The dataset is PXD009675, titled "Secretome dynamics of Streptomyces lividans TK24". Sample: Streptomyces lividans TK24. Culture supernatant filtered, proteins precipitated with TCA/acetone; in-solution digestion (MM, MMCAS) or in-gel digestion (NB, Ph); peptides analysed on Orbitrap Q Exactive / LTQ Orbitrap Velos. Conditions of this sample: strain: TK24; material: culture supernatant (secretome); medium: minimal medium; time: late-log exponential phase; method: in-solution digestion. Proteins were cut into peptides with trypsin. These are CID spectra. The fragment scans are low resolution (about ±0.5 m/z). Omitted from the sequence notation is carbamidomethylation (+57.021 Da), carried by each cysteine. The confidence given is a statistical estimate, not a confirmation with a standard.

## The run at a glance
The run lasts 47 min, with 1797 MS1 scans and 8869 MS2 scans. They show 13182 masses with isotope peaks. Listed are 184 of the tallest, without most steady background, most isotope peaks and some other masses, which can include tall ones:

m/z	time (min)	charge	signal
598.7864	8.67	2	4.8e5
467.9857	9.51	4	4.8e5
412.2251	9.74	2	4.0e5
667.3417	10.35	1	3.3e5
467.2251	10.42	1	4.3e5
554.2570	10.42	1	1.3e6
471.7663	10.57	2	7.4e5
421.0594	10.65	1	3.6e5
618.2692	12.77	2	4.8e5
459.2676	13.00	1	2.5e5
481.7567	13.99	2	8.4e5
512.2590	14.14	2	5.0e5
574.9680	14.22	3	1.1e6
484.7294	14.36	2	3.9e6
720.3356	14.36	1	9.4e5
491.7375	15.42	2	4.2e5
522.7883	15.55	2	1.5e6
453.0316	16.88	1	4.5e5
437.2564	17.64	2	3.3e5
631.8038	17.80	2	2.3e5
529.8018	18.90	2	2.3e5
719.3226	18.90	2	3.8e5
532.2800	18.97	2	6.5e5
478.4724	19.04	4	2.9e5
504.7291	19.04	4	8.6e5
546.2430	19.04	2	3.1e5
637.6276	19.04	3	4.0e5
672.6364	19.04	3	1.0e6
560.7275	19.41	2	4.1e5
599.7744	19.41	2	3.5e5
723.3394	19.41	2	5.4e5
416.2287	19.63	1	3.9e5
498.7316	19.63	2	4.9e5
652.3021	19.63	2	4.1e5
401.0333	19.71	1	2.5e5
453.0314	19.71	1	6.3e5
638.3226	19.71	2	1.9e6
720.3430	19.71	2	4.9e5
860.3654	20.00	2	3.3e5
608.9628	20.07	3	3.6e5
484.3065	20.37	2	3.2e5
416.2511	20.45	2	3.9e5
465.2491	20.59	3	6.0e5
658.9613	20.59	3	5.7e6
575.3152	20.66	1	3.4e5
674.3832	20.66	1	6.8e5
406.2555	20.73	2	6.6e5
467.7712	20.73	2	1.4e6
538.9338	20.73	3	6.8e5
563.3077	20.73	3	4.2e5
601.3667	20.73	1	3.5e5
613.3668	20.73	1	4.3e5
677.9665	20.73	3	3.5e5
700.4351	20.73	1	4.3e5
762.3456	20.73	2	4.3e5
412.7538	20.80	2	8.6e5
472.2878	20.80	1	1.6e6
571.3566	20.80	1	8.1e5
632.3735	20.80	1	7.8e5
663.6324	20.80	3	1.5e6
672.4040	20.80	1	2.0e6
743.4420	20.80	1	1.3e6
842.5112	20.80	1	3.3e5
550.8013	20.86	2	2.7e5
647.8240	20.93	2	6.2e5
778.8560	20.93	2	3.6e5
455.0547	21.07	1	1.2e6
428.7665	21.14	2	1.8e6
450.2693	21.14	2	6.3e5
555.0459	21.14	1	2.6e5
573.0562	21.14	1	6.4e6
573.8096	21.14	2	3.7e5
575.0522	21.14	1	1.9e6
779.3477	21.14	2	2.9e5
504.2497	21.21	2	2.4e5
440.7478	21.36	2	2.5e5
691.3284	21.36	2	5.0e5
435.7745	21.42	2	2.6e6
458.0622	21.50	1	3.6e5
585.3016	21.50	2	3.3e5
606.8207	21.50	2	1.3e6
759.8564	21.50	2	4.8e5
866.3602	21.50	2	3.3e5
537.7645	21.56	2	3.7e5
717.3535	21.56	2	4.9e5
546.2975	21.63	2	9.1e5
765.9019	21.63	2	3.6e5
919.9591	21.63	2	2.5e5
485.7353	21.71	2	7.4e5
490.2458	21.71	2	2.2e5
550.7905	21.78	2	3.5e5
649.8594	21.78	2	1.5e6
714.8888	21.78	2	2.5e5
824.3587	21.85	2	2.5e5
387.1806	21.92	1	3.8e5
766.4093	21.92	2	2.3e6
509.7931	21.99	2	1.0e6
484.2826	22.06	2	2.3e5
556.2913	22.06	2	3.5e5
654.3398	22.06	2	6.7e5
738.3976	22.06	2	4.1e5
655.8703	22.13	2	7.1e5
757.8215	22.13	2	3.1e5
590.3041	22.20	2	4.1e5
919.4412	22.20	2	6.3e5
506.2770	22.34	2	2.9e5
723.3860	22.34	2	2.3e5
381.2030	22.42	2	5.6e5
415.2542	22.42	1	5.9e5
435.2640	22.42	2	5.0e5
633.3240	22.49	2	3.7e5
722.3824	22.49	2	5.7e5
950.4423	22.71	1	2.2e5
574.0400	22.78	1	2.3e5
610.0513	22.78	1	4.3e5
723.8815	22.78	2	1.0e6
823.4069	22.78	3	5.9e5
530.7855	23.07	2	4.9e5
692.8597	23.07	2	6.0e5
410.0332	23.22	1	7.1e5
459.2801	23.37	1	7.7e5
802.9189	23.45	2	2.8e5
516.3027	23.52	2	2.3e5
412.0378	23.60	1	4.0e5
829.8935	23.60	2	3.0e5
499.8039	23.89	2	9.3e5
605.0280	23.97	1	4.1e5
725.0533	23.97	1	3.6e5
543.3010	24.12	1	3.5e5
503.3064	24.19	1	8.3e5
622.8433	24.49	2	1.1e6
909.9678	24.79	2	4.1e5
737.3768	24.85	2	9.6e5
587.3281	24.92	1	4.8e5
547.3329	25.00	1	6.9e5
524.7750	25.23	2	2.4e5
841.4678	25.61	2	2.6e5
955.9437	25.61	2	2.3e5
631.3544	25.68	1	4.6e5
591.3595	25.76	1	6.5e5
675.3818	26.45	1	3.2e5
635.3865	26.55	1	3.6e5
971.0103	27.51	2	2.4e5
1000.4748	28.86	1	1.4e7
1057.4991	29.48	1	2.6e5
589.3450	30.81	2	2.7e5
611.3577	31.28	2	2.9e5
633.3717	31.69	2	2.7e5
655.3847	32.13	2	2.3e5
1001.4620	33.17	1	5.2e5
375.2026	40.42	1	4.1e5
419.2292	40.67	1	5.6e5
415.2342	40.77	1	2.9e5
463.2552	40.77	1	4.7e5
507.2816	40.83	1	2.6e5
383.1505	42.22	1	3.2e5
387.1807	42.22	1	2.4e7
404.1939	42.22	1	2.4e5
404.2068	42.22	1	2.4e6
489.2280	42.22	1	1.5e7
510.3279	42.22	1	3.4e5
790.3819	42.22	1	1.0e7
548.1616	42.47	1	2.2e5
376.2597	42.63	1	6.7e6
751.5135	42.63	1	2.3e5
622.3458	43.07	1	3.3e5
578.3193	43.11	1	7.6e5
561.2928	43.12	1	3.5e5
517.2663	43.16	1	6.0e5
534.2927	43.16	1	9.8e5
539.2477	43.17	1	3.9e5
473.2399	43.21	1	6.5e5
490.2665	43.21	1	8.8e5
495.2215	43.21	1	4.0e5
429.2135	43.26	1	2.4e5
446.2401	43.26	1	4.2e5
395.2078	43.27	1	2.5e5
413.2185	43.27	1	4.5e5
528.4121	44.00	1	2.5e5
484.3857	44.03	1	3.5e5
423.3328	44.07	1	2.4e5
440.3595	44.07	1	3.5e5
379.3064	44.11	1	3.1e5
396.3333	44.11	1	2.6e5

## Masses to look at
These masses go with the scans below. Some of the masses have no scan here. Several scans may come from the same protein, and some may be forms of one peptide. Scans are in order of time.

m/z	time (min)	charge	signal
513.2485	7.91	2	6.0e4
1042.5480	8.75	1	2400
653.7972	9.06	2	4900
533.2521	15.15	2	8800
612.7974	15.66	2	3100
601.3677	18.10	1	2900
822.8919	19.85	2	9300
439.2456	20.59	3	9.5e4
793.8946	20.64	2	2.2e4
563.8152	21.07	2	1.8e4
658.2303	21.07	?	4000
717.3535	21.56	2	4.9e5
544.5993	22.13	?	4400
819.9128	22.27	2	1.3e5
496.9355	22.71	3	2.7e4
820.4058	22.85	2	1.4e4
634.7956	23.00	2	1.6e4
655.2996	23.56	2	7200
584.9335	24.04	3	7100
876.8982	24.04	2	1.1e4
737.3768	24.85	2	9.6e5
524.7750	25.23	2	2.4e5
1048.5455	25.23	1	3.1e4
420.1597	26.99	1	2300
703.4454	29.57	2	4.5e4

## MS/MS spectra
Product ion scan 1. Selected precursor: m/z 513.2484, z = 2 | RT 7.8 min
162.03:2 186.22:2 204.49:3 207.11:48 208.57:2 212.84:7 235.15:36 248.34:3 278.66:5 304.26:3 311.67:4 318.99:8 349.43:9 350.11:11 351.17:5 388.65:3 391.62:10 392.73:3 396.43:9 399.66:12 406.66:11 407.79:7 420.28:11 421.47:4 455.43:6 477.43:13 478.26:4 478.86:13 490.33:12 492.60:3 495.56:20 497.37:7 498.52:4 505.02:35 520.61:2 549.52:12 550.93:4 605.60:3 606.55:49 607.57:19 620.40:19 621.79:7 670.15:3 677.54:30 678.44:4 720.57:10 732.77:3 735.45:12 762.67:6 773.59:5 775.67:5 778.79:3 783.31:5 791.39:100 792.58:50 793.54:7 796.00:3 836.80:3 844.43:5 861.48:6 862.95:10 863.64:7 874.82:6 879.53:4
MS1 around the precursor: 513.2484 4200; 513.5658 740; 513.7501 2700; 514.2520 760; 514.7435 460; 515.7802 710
What each peak is:
248.34  y2
477.43  y5
606.55  y6
677.54  y7
791.39  y8
396.43  y8++
235.15  b2
349.43  b3
420.28  b4
549.52  b5
620.40  b6
879.53  b9
773.59  y8-H2O
861.48  b9-H2O
207.11  a2
421.47  b4 M+1
478.26  y5 M+1
607.57  y6 M+1
678.44  y7 M+1
792.58  y8 M+1
Leading candidate: YANAEASATK (confidence 0.99)

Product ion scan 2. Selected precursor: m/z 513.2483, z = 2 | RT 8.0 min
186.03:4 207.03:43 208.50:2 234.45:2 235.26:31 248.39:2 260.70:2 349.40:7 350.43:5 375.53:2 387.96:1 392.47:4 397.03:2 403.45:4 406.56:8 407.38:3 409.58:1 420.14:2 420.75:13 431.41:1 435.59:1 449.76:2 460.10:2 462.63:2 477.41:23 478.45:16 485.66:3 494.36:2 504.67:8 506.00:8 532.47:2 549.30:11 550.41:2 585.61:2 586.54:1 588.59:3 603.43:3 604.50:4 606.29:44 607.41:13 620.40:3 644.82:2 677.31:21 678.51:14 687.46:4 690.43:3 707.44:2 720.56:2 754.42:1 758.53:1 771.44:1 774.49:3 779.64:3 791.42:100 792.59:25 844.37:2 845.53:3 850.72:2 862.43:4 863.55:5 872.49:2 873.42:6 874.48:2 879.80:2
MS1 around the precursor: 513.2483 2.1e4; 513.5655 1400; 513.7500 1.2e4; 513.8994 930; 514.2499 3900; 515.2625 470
Same precursor as scan 1 and at about the same time. Shared peaks include that scan's b4, b5, b6, y2, y5, y6, y7 and y8.
What each peak is:
248.39  y2
406.56  y4
477.41  y5
606.29  y6
677.31  y7
791.42  y8
235.26  b2
349.40  b3
420.14  b4
549.30  b5
620.40  b6
707.44  b7
774.49  y8-NH3
845.53  y9-NH3
603.43  b6-NH3
690.43  b7-NH3
207.03  a2
407.38  y4 M+1
550.41  b5 M+1
607.41  y6 M+1
792.59  y8 M+1
Leading candidate: YANAEASATK (confidence 0.99)

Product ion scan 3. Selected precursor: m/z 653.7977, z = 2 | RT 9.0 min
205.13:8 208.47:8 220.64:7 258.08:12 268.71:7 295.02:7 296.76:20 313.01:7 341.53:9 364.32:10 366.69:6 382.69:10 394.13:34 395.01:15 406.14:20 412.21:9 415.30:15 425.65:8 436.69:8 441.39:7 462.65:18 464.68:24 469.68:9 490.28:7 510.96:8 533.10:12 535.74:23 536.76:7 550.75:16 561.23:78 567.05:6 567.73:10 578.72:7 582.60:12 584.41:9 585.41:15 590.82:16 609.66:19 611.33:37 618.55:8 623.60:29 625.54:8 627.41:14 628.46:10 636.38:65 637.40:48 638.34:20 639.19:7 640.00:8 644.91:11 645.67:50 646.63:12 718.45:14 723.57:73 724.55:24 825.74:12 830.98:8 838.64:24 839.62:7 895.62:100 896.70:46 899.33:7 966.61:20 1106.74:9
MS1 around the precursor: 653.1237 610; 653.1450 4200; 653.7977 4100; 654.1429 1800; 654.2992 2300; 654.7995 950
What each peak is:
464.68  y4
636.38  y6
723.57  y7
838.64  y8
895.62  y9
966.61  y10
561.23  y12++
341.53  b4
412.21  b5
584.41  b7
441.39  a6
644.91  precursor-H2O++
724.55  y7 M+1
839.62  y8 M+1
896.70  y9 M+1
Leading candidate: ADGPAGDSTATTSR (confidence 0.99)

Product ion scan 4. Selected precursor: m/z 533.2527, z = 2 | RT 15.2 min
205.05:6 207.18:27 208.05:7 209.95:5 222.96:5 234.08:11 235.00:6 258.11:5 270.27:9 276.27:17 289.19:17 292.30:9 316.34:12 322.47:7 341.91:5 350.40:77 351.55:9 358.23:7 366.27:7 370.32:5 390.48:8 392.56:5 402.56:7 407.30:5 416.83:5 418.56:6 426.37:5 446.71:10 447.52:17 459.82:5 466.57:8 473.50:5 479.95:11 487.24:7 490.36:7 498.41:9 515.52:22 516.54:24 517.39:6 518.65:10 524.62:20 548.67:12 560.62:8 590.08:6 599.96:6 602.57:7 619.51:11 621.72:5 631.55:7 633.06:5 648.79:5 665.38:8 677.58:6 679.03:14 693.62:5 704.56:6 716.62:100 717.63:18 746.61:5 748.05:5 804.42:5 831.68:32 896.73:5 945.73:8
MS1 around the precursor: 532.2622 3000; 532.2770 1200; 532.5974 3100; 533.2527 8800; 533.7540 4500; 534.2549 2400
What each peak is:
390.48  y3
548.67  y5
716.62  y7
831.68  y8
350.40  b3
602.57  y6-NH3
322.47  a3
447.52  y4 or b4
619.51  b6 or y6
524.62  precursor-H2O++
351.55  b3 M+1
717.63  y7 M+1
Leading candidate: SFDPATGQSR (confidence 0.98)

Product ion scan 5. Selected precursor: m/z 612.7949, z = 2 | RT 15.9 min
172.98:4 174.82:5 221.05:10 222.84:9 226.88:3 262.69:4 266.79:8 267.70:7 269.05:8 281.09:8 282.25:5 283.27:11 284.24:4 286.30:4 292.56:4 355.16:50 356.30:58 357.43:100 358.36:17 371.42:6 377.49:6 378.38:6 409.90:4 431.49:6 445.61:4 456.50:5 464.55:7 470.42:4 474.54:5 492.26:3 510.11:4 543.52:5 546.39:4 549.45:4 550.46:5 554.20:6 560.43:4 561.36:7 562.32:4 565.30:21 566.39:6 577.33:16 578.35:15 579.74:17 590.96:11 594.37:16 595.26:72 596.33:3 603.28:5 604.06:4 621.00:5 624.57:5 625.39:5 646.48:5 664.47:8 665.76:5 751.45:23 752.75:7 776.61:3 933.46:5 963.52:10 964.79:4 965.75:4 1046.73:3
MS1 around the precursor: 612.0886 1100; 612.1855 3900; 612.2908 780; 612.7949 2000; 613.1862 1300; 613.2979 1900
What each peak is:
565.30  y5
664.47  y6
751.45  y7
561.36  b6
963.52  b10
646.48  y6-H2O
566.39  y5 M+1
Leading candidate: SLDSASVTSDSR (confidence 0.90)

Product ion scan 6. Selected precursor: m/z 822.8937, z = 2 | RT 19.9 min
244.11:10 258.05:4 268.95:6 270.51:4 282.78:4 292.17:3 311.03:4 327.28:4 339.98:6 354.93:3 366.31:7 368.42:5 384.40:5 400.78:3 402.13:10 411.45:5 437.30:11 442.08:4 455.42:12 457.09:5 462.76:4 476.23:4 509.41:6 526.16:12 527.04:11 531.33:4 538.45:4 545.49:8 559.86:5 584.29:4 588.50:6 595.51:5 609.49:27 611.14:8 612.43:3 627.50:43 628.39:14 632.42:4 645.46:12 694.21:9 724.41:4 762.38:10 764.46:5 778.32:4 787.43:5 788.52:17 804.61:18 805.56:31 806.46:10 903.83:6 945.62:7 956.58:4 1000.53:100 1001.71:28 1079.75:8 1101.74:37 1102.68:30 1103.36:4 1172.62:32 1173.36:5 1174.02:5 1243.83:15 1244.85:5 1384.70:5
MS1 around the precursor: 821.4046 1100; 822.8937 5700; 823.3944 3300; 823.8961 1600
What each peak is:
588.50  y5
1000.53  y9
1101.74  y10
1172.62  y11
1243.83  y12
402.13  b5
645.46  b8
455.42  b6-H2O
526.16  b7-H2O
627.50  b8-H2O
724.41  b9-H2O
244.11  b3 or y2
628.39  b8-H2O M+1
1001.71  y9 M+1
1102.68  y10 M+1
1244.85  y12 M+1
Leading candidate: DGAGTAATPSDITENPK (confidence 0.90)

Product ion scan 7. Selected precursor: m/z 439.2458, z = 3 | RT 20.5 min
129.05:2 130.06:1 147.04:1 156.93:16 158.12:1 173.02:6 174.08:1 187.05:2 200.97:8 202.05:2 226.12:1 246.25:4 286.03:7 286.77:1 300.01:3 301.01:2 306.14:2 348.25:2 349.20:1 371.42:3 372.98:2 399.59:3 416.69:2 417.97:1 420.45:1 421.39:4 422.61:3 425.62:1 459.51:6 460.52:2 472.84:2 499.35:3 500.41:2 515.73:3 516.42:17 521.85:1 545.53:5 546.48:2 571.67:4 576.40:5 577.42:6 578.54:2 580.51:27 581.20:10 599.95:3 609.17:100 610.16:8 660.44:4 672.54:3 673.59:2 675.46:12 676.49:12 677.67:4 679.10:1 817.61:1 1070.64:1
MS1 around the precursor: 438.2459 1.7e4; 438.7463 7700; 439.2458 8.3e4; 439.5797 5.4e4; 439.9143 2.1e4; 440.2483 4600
What each peak is:
246.25  y2
545.53  y5
660.44  y6
459.51  y8++
515.73  y9++
580.51  y10++
609.17  y11++
156.93  b2
286.03  b3
1070.64  b10
599.95  y11-H2O++
576.40  b11-H2O++
546.48  y5 M+1
Leading candidate: VGELTRDEGIVK (confidence 0.99)

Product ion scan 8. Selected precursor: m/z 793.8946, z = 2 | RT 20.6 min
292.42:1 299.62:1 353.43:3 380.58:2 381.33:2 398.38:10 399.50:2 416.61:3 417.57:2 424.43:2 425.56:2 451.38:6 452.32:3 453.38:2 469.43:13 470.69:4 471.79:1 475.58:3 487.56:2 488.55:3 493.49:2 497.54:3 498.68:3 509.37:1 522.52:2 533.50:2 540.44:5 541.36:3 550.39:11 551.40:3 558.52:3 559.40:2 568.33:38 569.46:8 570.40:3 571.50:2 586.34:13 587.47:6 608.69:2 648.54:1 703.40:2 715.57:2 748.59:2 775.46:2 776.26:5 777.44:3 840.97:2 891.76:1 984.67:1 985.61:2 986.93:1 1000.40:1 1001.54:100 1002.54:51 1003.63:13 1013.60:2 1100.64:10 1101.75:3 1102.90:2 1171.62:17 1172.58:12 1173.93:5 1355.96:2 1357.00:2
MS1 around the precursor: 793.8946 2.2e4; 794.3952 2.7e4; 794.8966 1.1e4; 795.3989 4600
What each peak is:
1001.54  y9
1100.64  y10
1171.62  y11
586.34  b7
398.38  b5-H2O
469.43  b6-H2O
568.33  b7-H2O
558.52  a7
399.50  b5-H2O M+1
569.46  b7-H2O M+1
587.47  b7 M+1
1002.54  y9 M+1
1101.75  y10 M+1
1172.58  y11 M+1
Leading candidate: SGATVAVPNDTVNEGR (confidence 0.90)

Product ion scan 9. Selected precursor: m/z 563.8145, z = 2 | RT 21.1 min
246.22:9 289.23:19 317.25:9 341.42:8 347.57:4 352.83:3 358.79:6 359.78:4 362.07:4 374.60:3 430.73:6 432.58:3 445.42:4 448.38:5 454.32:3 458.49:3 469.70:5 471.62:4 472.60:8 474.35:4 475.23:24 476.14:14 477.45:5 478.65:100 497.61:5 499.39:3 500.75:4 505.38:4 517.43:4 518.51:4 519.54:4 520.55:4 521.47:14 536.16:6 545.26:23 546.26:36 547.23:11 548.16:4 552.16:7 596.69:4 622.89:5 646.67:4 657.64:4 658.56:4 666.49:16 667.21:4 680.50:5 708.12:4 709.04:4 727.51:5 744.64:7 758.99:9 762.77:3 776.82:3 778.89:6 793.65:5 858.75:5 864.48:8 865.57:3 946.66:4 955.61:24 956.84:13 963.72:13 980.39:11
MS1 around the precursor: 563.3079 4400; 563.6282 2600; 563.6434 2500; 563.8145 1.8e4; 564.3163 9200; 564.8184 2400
What each peak is:
246.22  y2
317.25  y3
744.64  y7
955.61  y9
478.65  y9++
980.39  b10
727.51  y7-NH3
864.48  b9-NH3
865.57  b9-NH3 M+1
Leading candidate: GNPNSNLLAVK (confidence 0.99)

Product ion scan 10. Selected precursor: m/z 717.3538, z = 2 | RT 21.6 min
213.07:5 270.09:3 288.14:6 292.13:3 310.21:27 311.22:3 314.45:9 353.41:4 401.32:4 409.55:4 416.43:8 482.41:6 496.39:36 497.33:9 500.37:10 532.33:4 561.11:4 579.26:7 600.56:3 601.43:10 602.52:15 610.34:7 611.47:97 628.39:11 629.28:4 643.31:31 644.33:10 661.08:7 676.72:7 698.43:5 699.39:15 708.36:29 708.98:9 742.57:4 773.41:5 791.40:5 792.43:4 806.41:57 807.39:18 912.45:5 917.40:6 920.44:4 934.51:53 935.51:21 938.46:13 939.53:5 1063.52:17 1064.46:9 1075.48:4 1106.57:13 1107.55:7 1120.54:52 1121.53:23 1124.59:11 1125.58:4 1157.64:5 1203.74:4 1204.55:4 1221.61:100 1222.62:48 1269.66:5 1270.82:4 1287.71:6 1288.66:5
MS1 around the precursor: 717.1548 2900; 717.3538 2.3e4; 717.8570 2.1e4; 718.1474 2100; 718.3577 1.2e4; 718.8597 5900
What each peak is:
310.21  y2
496.39  y4
643.31  y5
806.41  y6
934.51  y7
1063.52  y8
532.33  y8++
1120.54  y9
1221.61  y10
611.47  y10++
661.08  y11++
213.07  b2
314.45  b3
500.37  b5
628.39  b6
791.40  b7
938.46  b8
1124.59  b10
1287.71  b11
292.13  y2-H2O
917.40  y7-NH3
602.52  y10-H2O++
353.41  b4-H2O
482.41  b5-H2O
610.34  b6-H2O
773.41  b7-H2O
920.44  b8-H2O
1106.57  b10-H2O
1269.66  b11-H2O
708.36  precursor-H2O++
497.33  y4 M+1
629.28  b6 M+1
644.33  y5 M+1
807.39  y6 M+1
935.51  y7 M+1
939.53  b8 M+1
1064.46  y8 M+1
1121.53  y9 M+1
1125.58  b10 M+1
1222.62  y10 M+1
1270.82  b11-H2O M+1
1288.66  b11 M+1
Leading candidate: IVTGEQYM[+15.9949]SVYK (confidence 0.99)

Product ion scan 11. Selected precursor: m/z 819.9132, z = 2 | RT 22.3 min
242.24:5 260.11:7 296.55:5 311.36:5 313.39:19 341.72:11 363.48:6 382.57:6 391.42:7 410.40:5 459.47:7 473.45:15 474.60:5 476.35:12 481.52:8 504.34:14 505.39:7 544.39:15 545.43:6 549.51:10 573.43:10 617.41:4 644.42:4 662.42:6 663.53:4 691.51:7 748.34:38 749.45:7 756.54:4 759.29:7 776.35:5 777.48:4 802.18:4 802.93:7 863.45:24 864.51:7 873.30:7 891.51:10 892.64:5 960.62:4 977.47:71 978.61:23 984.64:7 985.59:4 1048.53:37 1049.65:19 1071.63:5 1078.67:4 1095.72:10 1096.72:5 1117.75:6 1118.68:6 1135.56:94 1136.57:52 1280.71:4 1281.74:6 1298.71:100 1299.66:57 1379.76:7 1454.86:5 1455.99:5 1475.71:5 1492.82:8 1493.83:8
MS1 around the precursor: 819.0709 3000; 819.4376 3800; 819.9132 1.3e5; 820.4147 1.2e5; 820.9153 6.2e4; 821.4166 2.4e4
What each peak is:
260.11  y2
473.45  y5
544.39  y6
691.51  y7
748.34  y8
863.45  y9
977.47  y10
1048.53  y11
1135.56  y12
1298.71  y13
1454.86  y15
504.34  b5
662.42  b7
776.35  b8
891.51  b9
1095.72  b11
1492.82  b16
960.62  y10-NH3
1118.68  y12-NH3
1281.74  y13-NH3
573.43  b6-H2O
644.42  b7-H2O
759.29  b8-NH3
1475.71  b16-NH3
313.39  a4
476.35  a5
474.60  y5 M+1
545.43  y6 M+1
749.45  y8 M+1
864.51  y9 M+1
892.64  b9 M+1
978.61  y10 M+1
1049.65  y11 M+1
1096.72  b11 M+1
1136.57  y12 M+1
1299.66  y13 M+1
1455.99  y15 M+1
1493.83  b16 M+1
Leading candidate: IAGVYSANDGM[+15.9949]AGGVIK (confidence 0.99)

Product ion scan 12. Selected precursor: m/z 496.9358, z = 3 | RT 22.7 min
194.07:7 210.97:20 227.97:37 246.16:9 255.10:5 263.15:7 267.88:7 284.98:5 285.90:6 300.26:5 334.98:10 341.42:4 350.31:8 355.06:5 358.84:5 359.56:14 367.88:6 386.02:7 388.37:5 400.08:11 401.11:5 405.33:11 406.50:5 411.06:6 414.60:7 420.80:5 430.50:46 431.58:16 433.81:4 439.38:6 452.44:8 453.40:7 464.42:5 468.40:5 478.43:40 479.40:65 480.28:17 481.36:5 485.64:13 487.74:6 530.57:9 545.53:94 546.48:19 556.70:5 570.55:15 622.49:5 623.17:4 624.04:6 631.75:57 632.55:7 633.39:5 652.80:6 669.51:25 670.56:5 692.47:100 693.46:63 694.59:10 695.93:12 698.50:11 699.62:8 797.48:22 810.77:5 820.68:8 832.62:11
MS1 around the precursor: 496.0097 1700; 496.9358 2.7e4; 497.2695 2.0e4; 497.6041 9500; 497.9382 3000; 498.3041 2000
What each peak is:
246.16  y2
359.56  y3
430.50  y4
545.53  y5
692.47  y6
820.68  y7
411.06  y7++
631.75  y11++
669.51  b6
797.48  b7
530.57  b9++
431.58  y4 M+1
546.48  y5 M+1
670.56  b6 M+1
Leading candidate: VQGRDIQFDALAR (confidence 0.99)

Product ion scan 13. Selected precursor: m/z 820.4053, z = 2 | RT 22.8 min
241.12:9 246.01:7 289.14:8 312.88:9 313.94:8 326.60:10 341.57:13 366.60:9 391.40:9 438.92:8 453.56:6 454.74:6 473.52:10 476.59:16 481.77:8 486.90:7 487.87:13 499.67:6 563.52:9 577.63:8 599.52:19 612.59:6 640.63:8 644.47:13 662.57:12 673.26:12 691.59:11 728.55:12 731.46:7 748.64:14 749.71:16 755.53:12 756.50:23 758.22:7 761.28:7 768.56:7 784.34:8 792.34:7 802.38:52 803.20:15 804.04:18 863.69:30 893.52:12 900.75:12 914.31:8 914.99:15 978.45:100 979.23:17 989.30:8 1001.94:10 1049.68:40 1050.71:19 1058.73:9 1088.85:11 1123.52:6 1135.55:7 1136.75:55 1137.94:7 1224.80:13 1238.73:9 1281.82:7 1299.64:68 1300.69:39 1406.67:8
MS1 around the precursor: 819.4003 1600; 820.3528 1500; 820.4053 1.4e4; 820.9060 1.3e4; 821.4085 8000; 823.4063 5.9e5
Compared with scan 11, the neutral mass is about 0.98 Da heavier. Recurring here: scan 11's b7, y5, y7, y8 and y9.
What each peak is:
473.52  y5
691.59  y7
748.64  y8
863.69  y9
978.45  y10
1049.68  y11
1136.75  y12
1299.64  y13
728.55  y15++
662.57  b7
1224.80  b13
731.46  y8-NH3
644.47  b7-H2O
476.59  a5
563.52  a6
341.57  b4 or y3-H2O
1050.71  y11 M+1
1137.94  y12 M+1
1300.69  y13 M+1
Leading candidate: IAGVYSAN[+0.9840]DGM[+15.9949]AGGVIK (confidence 0.98)

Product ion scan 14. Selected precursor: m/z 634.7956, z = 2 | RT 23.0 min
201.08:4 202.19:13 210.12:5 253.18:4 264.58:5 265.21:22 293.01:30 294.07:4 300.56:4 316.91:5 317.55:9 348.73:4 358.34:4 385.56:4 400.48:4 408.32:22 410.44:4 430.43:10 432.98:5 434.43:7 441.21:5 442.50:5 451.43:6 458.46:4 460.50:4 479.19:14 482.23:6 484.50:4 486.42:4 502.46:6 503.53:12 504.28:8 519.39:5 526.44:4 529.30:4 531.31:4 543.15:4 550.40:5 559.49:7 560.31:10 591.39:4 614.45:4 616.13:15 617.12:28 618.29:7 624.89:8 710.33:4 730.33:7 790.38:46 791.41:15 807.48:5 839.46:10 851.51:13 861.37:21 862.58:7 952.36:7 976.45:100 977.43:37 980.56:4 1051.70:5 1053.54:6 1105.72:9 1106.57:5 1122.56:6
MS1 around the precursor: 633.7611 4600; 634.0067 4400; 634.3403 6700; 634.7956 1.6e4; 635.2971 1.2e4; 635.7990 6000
What each peak is:
430.43  y4
559.49  y5
790.38  y7
861.37  y8
976.45  y9
1105.72  y10
293.01  b2
408.32  b3
479.19  b4
710.33  b6
839.46  b7
952.36  b8
1122.56  b10
265.21  a2
791.41  y7 M+1
977.43  y9 M+1
1106.57  y10 M+1
Leading candidate: YEDACAELGLK (confidence 0.99)

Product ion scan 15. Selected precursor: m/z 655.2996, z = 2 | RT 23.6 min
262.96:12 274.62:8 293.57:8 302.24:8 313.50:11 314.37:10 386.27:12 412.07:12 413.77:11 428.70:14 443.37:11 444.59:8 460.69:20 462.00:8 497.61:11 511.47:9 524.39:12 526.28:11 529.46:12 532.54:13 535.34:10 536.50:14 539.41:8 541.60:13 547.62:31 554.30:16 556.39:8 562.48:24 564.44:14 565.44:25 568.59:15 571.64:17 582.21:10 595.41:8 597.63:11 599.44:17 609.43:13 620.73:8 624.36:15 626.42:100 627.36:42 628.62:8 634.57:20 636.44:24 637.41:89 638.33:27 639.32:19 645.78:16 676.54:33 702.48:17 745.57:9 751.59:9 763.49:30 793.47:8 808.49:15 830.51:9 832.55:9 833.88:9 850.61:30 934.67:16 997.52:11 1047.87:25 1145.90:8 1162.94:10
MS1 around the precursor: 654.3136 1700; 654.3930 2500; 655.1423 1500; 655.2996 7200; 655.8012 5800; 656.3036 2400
What each peak is:
562.48  y5
676.54  y7
763.49  y8
850.61  y9
997.52  y10
313.50  b3
547.62  b5
634.57  b6
934.67  b10
1047.87  b11
745.57  y8-H2O
832.55  y9-H2O
443.37  b4-NH3
529.46  b5-H2O
1145.90  b12-NH3
Leading candidate: LAQFSSGGGELDE (confidence 0.99)

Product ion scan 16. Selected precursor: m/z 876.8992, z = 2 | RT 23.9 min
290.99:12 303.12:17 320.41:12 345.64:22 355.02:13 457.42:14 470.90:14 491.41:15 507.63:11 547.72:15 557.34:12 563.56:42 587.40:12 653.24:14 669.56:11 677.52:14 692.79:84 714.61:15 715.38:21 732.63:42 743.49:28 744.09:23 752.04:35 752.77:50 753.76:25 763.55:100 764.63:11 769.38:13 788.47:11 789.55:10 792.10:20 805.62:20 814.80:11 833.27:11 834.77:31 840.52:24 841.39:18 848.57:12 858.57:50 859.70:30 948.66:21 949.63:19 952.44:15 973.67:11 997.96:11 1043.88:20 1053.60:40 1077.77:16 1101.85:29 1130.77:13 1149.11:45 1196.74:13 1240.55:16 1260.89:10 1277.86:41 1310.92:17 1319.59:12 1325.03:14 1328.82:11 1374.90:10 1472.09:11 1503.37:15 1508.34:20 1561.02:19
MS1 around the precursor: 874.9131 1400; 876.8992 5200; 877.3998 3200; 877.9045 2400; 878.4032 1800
What each peak is:
345.64  y3
563.56  y5
692.79  y6
763.55  y7
834.77  y8
948.66  y9
1077.77  y10
1277.86  y12
752.04  y14++
805.62  b7
1130.77  y11-H2O
1260.89  y12-NH3
587.40  b5-H2O
788.47  b7-NH3
973.67  b9-NH3
1561.02  b15-H2O
320.41  a3
764.63  y7 M+1
Leading candidate: SYPQEAENAAEM[+15.9949]AVAR (confidence 0.99)

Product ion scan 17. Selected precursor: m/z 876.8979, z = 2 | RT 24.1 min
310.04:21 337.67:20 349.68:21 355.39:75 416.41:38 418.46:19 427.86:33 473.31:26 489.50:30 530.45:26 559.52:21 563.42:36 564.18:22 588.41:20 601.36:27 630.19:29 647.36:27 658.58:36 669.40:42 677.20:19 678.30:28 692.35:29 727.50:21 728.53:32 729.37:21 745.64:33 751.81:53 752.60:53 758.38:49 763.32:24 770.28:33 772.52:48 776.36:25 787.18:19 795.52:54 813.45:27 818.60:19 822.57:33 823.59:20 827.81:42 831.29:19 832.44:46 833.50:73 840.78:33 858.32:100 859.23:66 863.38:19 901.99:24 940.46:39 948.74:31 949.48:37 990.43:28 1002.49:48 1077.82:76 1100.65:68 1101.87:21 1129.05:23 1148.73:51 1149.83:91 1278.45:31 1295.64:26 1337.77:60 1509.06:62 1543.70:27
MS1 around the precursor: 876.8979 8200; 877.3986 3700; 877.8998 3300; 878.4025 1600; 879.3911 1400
Same precursor as scan 16 and at about the same time. The peaks in common include scan 16's y5, y6, y9 and y10.
What each peak is:
416.41  y4
563.42  y5
692.35  y6
948.74  y9
1077.82  y10
1148.73  y11
833.50  y15++
990.43  b9
1337.77  b12
530.45  y10-H2O++
588.41  b5-NH3
Leading candidate: SYPQEAENAAEM[+15.9949]AVAR (confidence 0.99)

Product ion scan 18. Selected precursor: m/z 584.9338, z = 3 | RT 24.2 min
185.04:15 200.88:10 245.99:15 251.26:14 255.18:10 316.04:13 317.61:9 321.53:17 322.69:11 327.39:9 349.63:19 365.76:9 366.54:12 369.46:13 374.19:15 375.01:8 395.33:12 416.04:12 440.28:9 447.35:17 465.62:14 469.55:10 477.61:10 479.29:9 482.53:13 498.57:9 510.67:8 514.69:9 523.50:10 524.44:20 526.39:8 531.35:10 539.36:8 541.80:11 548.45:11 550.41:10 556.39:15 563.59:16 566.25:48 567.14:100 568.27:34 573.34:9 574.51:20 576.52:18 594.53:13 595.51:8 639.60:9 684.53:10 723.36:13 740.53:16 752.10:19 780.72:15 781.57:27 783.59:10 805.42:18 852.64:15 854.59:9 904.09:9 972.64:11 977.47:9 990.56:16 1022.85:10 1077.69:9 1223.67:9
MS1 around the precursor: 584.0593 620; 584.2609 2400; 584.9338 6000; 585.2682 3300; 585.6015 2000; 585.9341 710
Same neutral mass as scan 16, in a different charge state and at about the same time. The peaks in common include scan 16's b7, y10 and y14++.
What each peak is:
1077.69  y10
539.36  y10++
639.60  y12++
752.10  y14++
251.26  b2
805.42  b7
990.56  b9
531.35  b10++
566.25  y11-H2O++ or y11-NH3++
Leading candidate: SYPQEAENAAEM[+15.9949]AVAR (confidence 0.99)

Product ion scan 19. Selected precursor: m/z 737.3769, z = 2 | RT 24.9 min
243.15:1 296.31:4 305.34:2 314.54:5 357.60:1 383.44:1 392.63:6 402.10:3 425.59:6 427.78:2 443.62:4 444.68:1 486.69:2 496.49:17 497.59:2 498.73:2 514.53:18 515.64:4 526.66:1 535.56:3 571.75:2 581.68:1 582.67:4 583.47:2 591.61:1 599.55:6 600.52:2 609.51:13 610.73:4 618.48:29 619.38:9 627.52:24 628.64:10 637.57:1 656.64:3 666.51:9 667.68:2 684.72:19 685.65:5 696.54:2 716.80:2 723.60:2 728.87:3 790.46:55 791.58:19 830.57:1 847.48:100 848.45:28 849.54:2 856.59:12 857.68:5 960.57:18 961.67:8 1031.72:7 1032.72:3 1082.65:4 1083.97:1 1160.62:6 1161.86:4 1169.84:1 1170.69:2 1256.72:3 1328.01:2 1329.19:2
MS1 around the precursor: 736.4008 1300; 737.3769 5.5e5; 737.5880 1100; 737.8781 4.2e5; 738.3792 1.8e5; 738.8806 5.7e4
What each peak is:
305.34  y3
618.48  y6
790.46  y8
847.48  y9
960.57  y10
1031.72  y11
1160.62  y12
514.53  b5
627.52  b6
856.59  b9
1082.65  b11
296.31  b3-H2O
496.49  b5-H2O
609.51  b6-H2O
666.51  b7-H2O
723.60  b8-H2O
599.55  a6
497.59  b5-H2O M+1
515.64  b5 M+1
619.38  y6 M+1
628.64  b6 M+1
667.68  b7-H2O M+1
791.58  y8 M+1
848.45  y9 M+1
857.68  b9 M+1
961.67  y10 M+1
1032.72  y11 M+1
Leading candidate: SLIEALGGDPESSAK (confidence 0.99)

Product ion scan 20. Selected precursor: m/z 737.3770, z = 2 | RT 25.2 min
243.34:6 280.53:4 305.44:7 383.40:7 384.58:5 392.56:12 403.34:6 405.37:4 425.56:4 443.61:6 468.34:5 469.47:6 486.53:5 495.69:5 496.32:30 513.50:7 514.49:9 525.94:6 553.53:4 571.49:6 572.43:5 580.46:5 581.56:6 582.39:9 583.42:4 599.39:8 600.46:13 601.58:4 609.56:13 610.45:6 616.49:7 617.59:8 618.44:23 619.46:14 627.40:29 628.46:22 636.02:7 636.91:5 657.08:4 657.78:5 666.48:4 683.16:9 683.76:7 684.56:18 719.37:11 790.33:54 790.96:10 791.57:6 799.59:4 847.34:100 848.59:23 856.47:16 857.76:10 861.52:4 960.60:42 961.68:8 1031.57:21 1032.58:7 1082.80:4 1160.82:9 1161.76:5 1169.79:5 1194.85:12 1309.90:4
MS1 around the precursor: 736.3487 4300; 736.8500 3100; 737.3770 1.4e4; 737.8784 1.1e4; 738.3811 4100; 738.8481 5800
The same precursor as scan 19 and at about the same time. Shared peaks include scan 19's b11, y3, y6, y8, y9, y10, y11 and y12.
What each peak is:
305.44  y3
392.56  y4
618.44  y6
790.33  y8
847.34  y9
960.60  y10
1031.57  y11
1160.82  y12
514.49  b5
627.40  b6
684.56  b7
856.47  b9
1082.80  b11
1169.79  b12
600.46  y6-H2O
496.32  b5-H2O
609.56  b6-H2O
666.48  b7-H2O
486.53  a5
599.39  a6
601.58  y6-H2O M+1
610.45  b6-H2O M+1
961.68  y10 M+1
1032.58  y11 M+1
1161.76  y12 M+1
Leading candidate: SLIEALGGDPESSAK (confidence 0.99)

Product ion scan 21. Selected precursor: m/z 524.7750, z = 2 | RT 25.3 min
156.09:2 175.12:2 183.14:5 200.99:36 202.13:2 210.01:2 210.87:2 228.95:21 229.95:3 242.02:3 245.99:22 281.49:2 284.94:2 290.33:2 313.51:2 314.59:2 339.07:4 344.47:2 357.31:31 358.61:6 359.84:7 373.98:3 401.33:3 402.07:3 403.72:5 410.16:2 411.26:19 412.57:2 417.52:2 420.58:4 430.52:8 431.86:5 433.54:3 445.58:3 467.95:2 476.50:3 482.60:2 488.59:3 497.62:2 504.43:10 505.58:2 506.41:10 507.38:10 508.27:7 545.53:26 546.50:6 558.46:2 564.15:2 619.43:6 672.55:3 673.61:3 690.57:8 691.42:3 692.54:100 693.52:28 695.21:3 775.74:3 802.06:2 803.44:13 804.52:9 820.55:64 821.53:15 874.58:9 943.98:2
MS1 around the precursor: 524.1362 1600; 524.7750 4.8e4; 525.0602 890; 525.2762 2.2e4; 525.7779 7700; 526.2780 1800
Compared with scan 12, this peptide measures about 440.25 Da lighter. The peaks in common include that scan's y4, y5, y6 and y7. Shifted by that mass: that scan's b7 to 357.31 (b3 here).
What each peak is:
175.12  y1
430.52  y4
545.53  y5
692.54  y6
820.55  y7
357.31  b3
504.43  b4
619.43  b5
690.57  b6
803.44  b7
874.58  b8
672.55  b6-H2O
200.99  a2
505.58  b4 M+1
546.50  y5 M+1
691.42  b6 M+1
693.52  y6 M+1
821.53  y7 M+1
Leading candidate: DIQFDALAR (confidence 0.99)

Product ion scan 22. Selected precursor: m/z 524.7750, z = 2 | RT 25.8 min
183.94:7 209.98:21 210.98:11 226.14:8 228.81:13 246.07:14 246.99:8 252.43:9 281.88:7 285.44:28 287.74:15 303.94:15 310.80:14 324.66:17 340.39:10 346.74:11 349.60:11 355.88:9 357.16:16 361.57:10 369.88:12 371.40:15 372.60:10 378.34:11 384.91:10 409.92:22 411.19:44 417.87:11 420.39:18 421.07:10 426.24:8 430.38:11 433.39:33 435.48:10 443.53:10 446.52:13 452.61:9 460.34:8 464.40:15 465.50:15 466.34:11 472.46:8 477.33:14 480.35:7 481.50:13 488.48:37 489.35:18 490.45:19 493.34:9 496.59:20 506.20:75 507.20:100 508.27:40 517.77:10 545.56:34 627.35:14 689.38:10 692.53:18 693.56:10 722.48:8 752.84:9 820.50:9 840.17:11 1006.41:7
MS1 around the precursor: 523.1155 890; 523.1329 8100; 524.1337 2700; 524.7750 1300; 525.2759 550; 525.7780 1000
Same precursor as scan 21. Shared peaks include that scan's b3, y4, y5, y6 and y7.
What each peak is:
246.07  y2
430.38  y4
545.56  y5
692.53  y6
346.74  y6++
820.50  y7
411.19  y7++
357.16  b3
693.56  y6 M+1
Leading candidate: DIQFDALAR (confidence 0.90)

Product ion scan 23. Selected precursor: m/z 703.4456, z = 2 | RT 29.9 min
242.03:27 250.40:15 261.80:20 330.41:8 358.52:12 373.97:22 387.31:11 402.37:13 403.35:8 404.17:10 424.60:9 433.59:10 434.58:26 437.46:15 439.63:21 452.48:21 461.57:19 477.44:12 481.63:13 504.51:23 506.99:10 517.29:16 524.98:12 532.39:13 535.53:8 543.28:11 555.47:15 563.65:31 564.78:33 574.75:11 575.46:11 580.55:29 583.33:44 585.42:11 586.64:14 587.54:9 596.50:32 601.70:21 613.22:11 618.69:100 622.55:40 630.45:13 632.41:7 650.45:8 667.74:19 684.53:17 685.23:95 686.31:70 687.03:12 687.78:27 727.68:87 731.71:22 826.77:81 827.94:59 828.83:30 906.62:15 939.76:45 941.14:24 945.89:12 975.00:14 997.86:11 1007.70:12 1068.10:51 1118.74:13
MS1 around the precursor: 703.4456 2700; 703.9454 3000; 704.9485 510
What each peak is:
630.45  y6
727.68  y7
826.77  y8
939.76  y9
618.69  y12++
580.55  b6
250.40  b3-H2O
Leading candidate: GIPAQLVPVVALTK (confidence 0.95)

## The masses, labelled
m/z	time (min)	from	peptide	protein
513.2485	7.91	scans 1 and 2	YANAEASATK	Solute-binding protein (A0ABM5R3P0)
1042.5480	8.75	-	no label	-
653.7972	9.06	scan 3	ADGPAGDSTATTSR	Secreted protein (A0ABM5QUR6)
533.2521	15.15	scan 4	SFDPATGQSR	Phage tail sheath protein (A0ABN4DV57)
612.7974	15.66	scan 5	SLDSASVTSDSR	Secreted protein (A0ABM5QUR6)
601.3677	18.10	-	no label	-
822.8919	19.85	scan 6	DGAGTAATPSDITENPK	Lipoprotein (A0ABM5R979)
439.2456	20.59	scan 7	VGELTRDEGIVK	Solute-binding protein (A0ABM5R3P0)
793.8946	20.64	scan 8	SGATVAVPNDTVNEGR	Lipoprotein (A0ABM5R979)
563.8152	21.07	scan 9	GNPNSNLLAVK	Lipoprotein (A0ABM5R979)
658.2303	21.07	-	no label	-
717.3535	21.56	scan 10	IVTGEQYM[+15.9949]SVYK	Solute-binding protein (A0ABM5R3P0)
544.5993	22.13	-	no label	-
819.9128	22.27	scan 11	IAGVYSANDGM[+15.9949]AGGVIK	Solute-binding protein (A0ABM5R3P0)
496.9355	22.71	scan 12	VQGRDIQFDALAR	Solute-binding protein (A0ABM5R3P0)
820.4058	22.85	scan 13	IAGVYSAN[+0.9840]DGM[+15.9949]AGGVIK	Solute-binding protein (A0ABM5R3P0)
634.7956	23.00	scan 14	YEDACAELGLK	Solute-binding protein (A0ABM5R3P0)
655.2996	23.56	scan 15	LAQFSSGGGELDE	Phage tail sheath protein (A0ABN4DV57)
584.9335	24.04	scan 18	SYPQEAENAAEM[+15.9949]AVAR	Solute-binding protein (A0ABM5R3P0)
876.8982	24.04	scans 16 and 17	SYPQEAENAAEM[+15.9949]AVAR	Solute-binding protein (A0ABM5R3P0)
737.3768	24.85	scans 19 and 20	SLIEALGGDPESSAK	Solute-binding protein (A0ABM5R3P0)
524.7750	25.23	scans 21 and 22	DIQFDALAR	Solute-binding protein (A0ABM5R3P0)
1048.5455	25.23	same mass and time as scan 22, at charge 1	DIQFDALAR	Solute-binding protein (A0ABM5R3P0)
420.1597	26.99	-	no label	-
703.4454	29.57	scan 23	GIPAQLVPVVALTK	Solute-binding protein (A0ABM5R3P0)

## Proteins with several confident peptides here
- Scans 1, 2, 7, 10, 11, 12, 13, 14, 16, 17, 18, 19, 20, 21, 22 and 23: 10 peptides of Solute-binding protein (SLIV_19965, A0ABM5R3P0). These scans cover residues 70-91, 160-174, 234-250, 276-316, 326-339 and 362-372 of its 372 residues.
- Scans 3 and 5: 2 peptides of Secreted protein (SLIV_02325, A0ABM5QUR6). These scans cover residues 28-41 and 207-218 of its 445 residues.
- Scans 4 and 15: 2 peptides of Phage tail sheath protein (SLIV_17120, A0ABN4DV57). These scans cover residues 335-344 and 522-534 of its 534 residues.
- Scans 6, 8 and 9: 3 peptides of Lipoprotein (SLIV_29940, A0ABM5R979). These scans cover residues 134-149, 164-180 and 228-238 of its 275 residues.